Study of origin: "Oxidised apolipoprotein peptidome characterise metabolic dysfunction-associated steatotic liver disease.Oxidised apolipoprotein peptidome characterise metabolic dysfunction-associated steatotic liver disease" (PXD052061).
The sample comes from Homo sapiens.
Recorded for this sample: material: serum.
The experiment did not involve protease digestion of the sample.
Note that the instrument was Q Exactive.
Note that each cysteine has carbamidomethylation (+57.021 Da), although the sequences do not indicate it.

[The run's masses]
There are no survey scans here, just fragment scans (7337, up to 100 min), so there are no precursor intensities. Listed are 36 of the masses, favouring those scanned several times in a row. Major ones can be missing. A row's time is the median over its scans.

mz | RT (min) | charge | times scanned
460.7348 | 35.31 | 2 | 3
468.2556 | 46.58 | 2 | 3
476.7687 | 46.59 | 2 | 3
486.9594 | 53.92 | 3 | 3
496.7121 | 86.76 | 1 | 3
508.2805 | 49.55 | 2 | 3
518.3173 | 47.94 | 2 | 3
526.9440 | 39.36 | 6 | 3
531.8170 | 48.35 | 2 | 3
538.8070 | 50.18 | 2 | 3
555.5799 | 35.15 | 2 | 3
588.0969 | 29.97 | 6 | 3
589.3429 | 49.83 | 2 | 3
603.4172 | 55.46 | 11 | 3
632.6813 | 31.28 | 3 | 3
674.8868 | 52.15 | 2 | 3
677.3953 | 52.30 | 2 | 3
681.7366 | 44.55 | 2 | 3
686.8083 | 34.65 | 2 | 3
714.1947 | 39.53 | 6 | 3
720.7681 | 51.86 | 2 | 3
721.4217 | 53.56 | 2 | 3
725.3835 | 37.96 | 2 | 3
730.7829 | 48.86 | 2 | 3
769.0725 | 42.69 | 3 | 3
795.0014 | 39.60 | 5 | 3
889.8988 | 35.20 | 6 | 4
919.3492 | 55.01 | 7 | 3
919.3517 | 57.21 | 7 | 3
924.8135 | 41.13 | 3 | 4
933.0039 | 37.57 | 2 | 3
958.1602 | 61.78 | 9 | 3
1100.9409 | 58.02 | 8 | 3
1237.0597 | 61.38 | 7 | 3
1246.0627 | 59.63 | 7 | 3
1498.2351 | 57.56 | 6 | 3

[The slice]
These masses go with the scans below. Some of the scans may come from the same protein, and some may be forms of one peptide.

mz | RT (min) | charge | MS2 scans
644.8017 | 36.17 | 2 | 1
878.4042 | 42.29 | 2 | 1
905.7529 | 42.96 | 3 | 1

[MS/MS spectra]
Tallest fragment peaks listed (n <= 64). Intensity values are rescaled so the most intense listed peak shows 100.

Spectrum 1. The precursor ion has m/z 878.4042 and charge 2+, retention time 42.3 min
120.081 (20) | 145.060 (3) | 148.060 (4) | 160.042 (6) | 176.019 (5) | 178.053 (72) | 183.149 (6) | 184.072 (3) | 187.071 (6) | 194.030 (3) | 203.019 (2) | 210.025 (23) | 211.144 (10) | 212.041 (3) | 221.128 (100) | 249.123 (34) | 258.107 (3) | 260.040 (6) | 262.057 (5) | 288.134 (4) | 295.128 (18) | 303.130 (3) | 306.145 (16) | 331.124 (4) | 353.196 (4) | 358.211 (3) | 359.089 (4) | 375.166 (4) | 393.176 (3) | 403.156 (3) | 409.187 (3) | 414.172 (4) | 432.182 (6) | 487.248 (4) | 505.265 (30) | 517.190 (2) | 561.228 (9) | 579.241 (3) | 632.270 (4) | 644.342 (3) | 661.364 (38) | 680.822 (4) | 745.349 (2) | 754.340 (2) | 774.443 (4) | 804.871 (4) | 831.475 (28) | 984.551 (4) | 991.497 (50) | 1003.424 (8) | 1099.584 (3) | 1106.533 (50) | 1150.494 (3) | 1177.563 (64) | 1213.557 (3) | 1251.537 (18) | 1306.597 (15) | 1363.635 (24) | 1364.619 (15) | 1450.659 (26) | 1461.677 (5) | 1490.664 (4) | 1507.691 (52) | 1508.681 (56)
Possible identities:
1) TFGSGEADCGLRPLFE (0.99)
Fragment ions:
- a2, 221.128
- y10, 1177.563
- y14, 1507.691
- y9, 1106.533
- y8, 991.497
- y5, 661.364
- b2, 249.123
- y4, 505.265
- y7, 831.475
- y13, 1450.659
- y12, 1363.635
- imm(F), 120.081
- y2, 295.128
- b12, 1251.537
- b3, 306.145
- y11, 1306.597
- PL internal, 211.144
- b6-H2O, 561.228
- b5-H2O, 432.182
- GE internal, 187.071
- PL-CO internal, 183.149
- b14, 1461.677
- b15 2+, 804.871
- GSGE internal, 331.124
- y6, 774.443
- b4-H2O, 375.166
- y14-NH3, 1490.664
- y4-H2O, 487.248
- y1, 148.060
- b7-H2O, 632.270
- b3-H2O, 288.134
- b6, 579.241
- PLF internal, 358.211
- y5-NH3, 644.342
- GS internal, 145.060
- GEA internal, 258.107
- b4, 393.176
- y14-H2O 2+, 745.349
- y14 2+, 754.340

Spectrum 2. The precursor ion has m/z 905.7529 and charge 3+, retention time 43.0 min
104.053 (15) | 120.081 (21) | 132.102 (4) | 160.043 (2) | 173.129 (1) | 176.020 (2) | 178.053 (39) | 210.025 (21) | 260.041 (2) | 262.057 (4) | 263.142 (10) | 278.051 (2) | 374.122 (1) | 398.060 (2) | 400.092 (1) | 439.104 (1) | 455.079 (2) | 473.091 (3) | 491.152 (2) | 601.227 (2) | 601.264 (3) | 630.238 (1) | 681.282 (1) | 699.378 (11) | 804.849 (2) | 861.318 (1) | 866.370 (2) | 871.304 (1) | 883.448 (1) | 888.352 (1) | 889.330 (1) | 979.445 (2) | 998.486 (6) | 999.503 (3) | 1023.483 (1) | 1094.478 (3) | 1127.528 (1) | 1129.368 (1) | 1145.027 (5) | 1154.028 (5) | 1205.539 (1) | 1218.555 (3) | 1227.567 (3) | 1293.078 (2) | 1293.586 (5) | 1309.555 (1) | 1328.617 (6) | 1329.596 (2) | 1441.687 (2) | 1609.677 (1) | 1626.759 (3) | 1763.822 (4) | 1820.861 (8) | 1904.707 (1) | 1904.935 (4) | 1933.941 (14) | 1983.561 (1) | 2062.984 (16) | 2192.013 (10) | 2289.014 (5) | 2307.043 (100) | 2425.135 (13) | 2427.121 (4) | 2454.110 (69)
Possible identities:
1) EVANARMNADNISTRKYQEDFEN (0.90)
Fragment ions:
- b20, 2307.043
- b21, 2454.110
- imm(F), 120.081
- b18, 2062.984
- imm(M), 104.053
- b19, 2192.013
- b20-H2O 2+, 1145.027
- b20 2+, 1154.028
- y22 2+, 1293.586
- b20-H2O, 2289.014
- b15-NH3, 1626.759
- b21 2+, 1227.567
- b21-H2O 2+, 1218.555
- y10, 1329.596
- b18-NH3 2+, 1023.483

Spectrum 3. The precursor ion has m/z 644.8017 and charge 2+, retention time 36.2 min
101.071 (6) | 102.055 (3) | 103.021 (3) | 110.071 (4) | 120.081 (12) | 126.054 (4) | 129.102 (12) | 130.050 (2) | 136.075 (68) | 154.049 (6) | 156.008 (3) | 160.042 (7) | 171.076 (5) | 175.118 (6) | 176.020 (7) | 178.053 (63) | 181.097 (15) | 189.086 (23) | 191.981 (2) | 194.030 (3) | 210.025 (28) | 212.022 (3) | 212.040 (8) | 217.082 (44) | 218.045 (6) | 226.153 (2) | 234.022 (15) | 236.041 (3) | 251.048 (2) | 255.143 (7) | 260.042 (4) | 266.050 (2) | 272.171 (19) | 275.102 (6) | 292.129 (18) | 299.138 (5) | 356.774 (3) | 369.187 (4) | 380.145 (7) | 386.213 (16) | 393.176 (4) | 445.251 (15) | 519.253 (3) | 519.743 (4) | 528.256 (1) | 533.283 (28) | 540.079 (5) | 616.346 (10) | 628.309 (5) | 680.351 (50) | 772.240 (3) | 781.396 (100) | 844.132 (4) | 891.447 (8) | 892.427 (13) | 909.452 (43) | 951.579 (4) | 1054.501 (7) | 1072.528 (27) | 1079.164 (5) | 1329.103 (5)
Possible identities:
1) SEYQTFFNPR (0.99)
Fragment ions:
- y6, 781.396
- imm(Y), 136.075
- y5, 680.351
- b2, 217.082
- y7, 909.452
- y4, 533.283
- y8, 1072.528
- a2, 189.086
- y2, 272.171
- YQ internal, 292.129
- y3, 386.213
- y7-NH3, 892.427
- imm(F), 120.081
- y7-H2O, 891.447
- y2-NH3, 255.143
- b3, 380.145
- y8-H2O, 1054.501
- y1, 175.118
- imm(Q), 101.071
- YQT internal, 393.176
- y3-NH3, 369.187
- imm(E), 102.055
- y8-NH3 2+, 528.256

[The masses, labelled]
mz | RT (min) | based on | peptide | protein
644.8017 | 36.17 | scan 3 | SEYQTFFNPR | F2
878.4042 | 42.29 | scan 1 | TFGSGEADCGLRPLFE | F2
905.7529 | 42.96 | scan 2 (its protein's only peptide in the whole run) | EVANARMNADNISTRKYQEDFEN | NEB (rests on one peptide)

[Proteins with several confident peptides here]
- Scans 1 and 3: 2 peptides of Prothrombin (F2, P00734). These scans cover residues 318-343 of its 622 residues.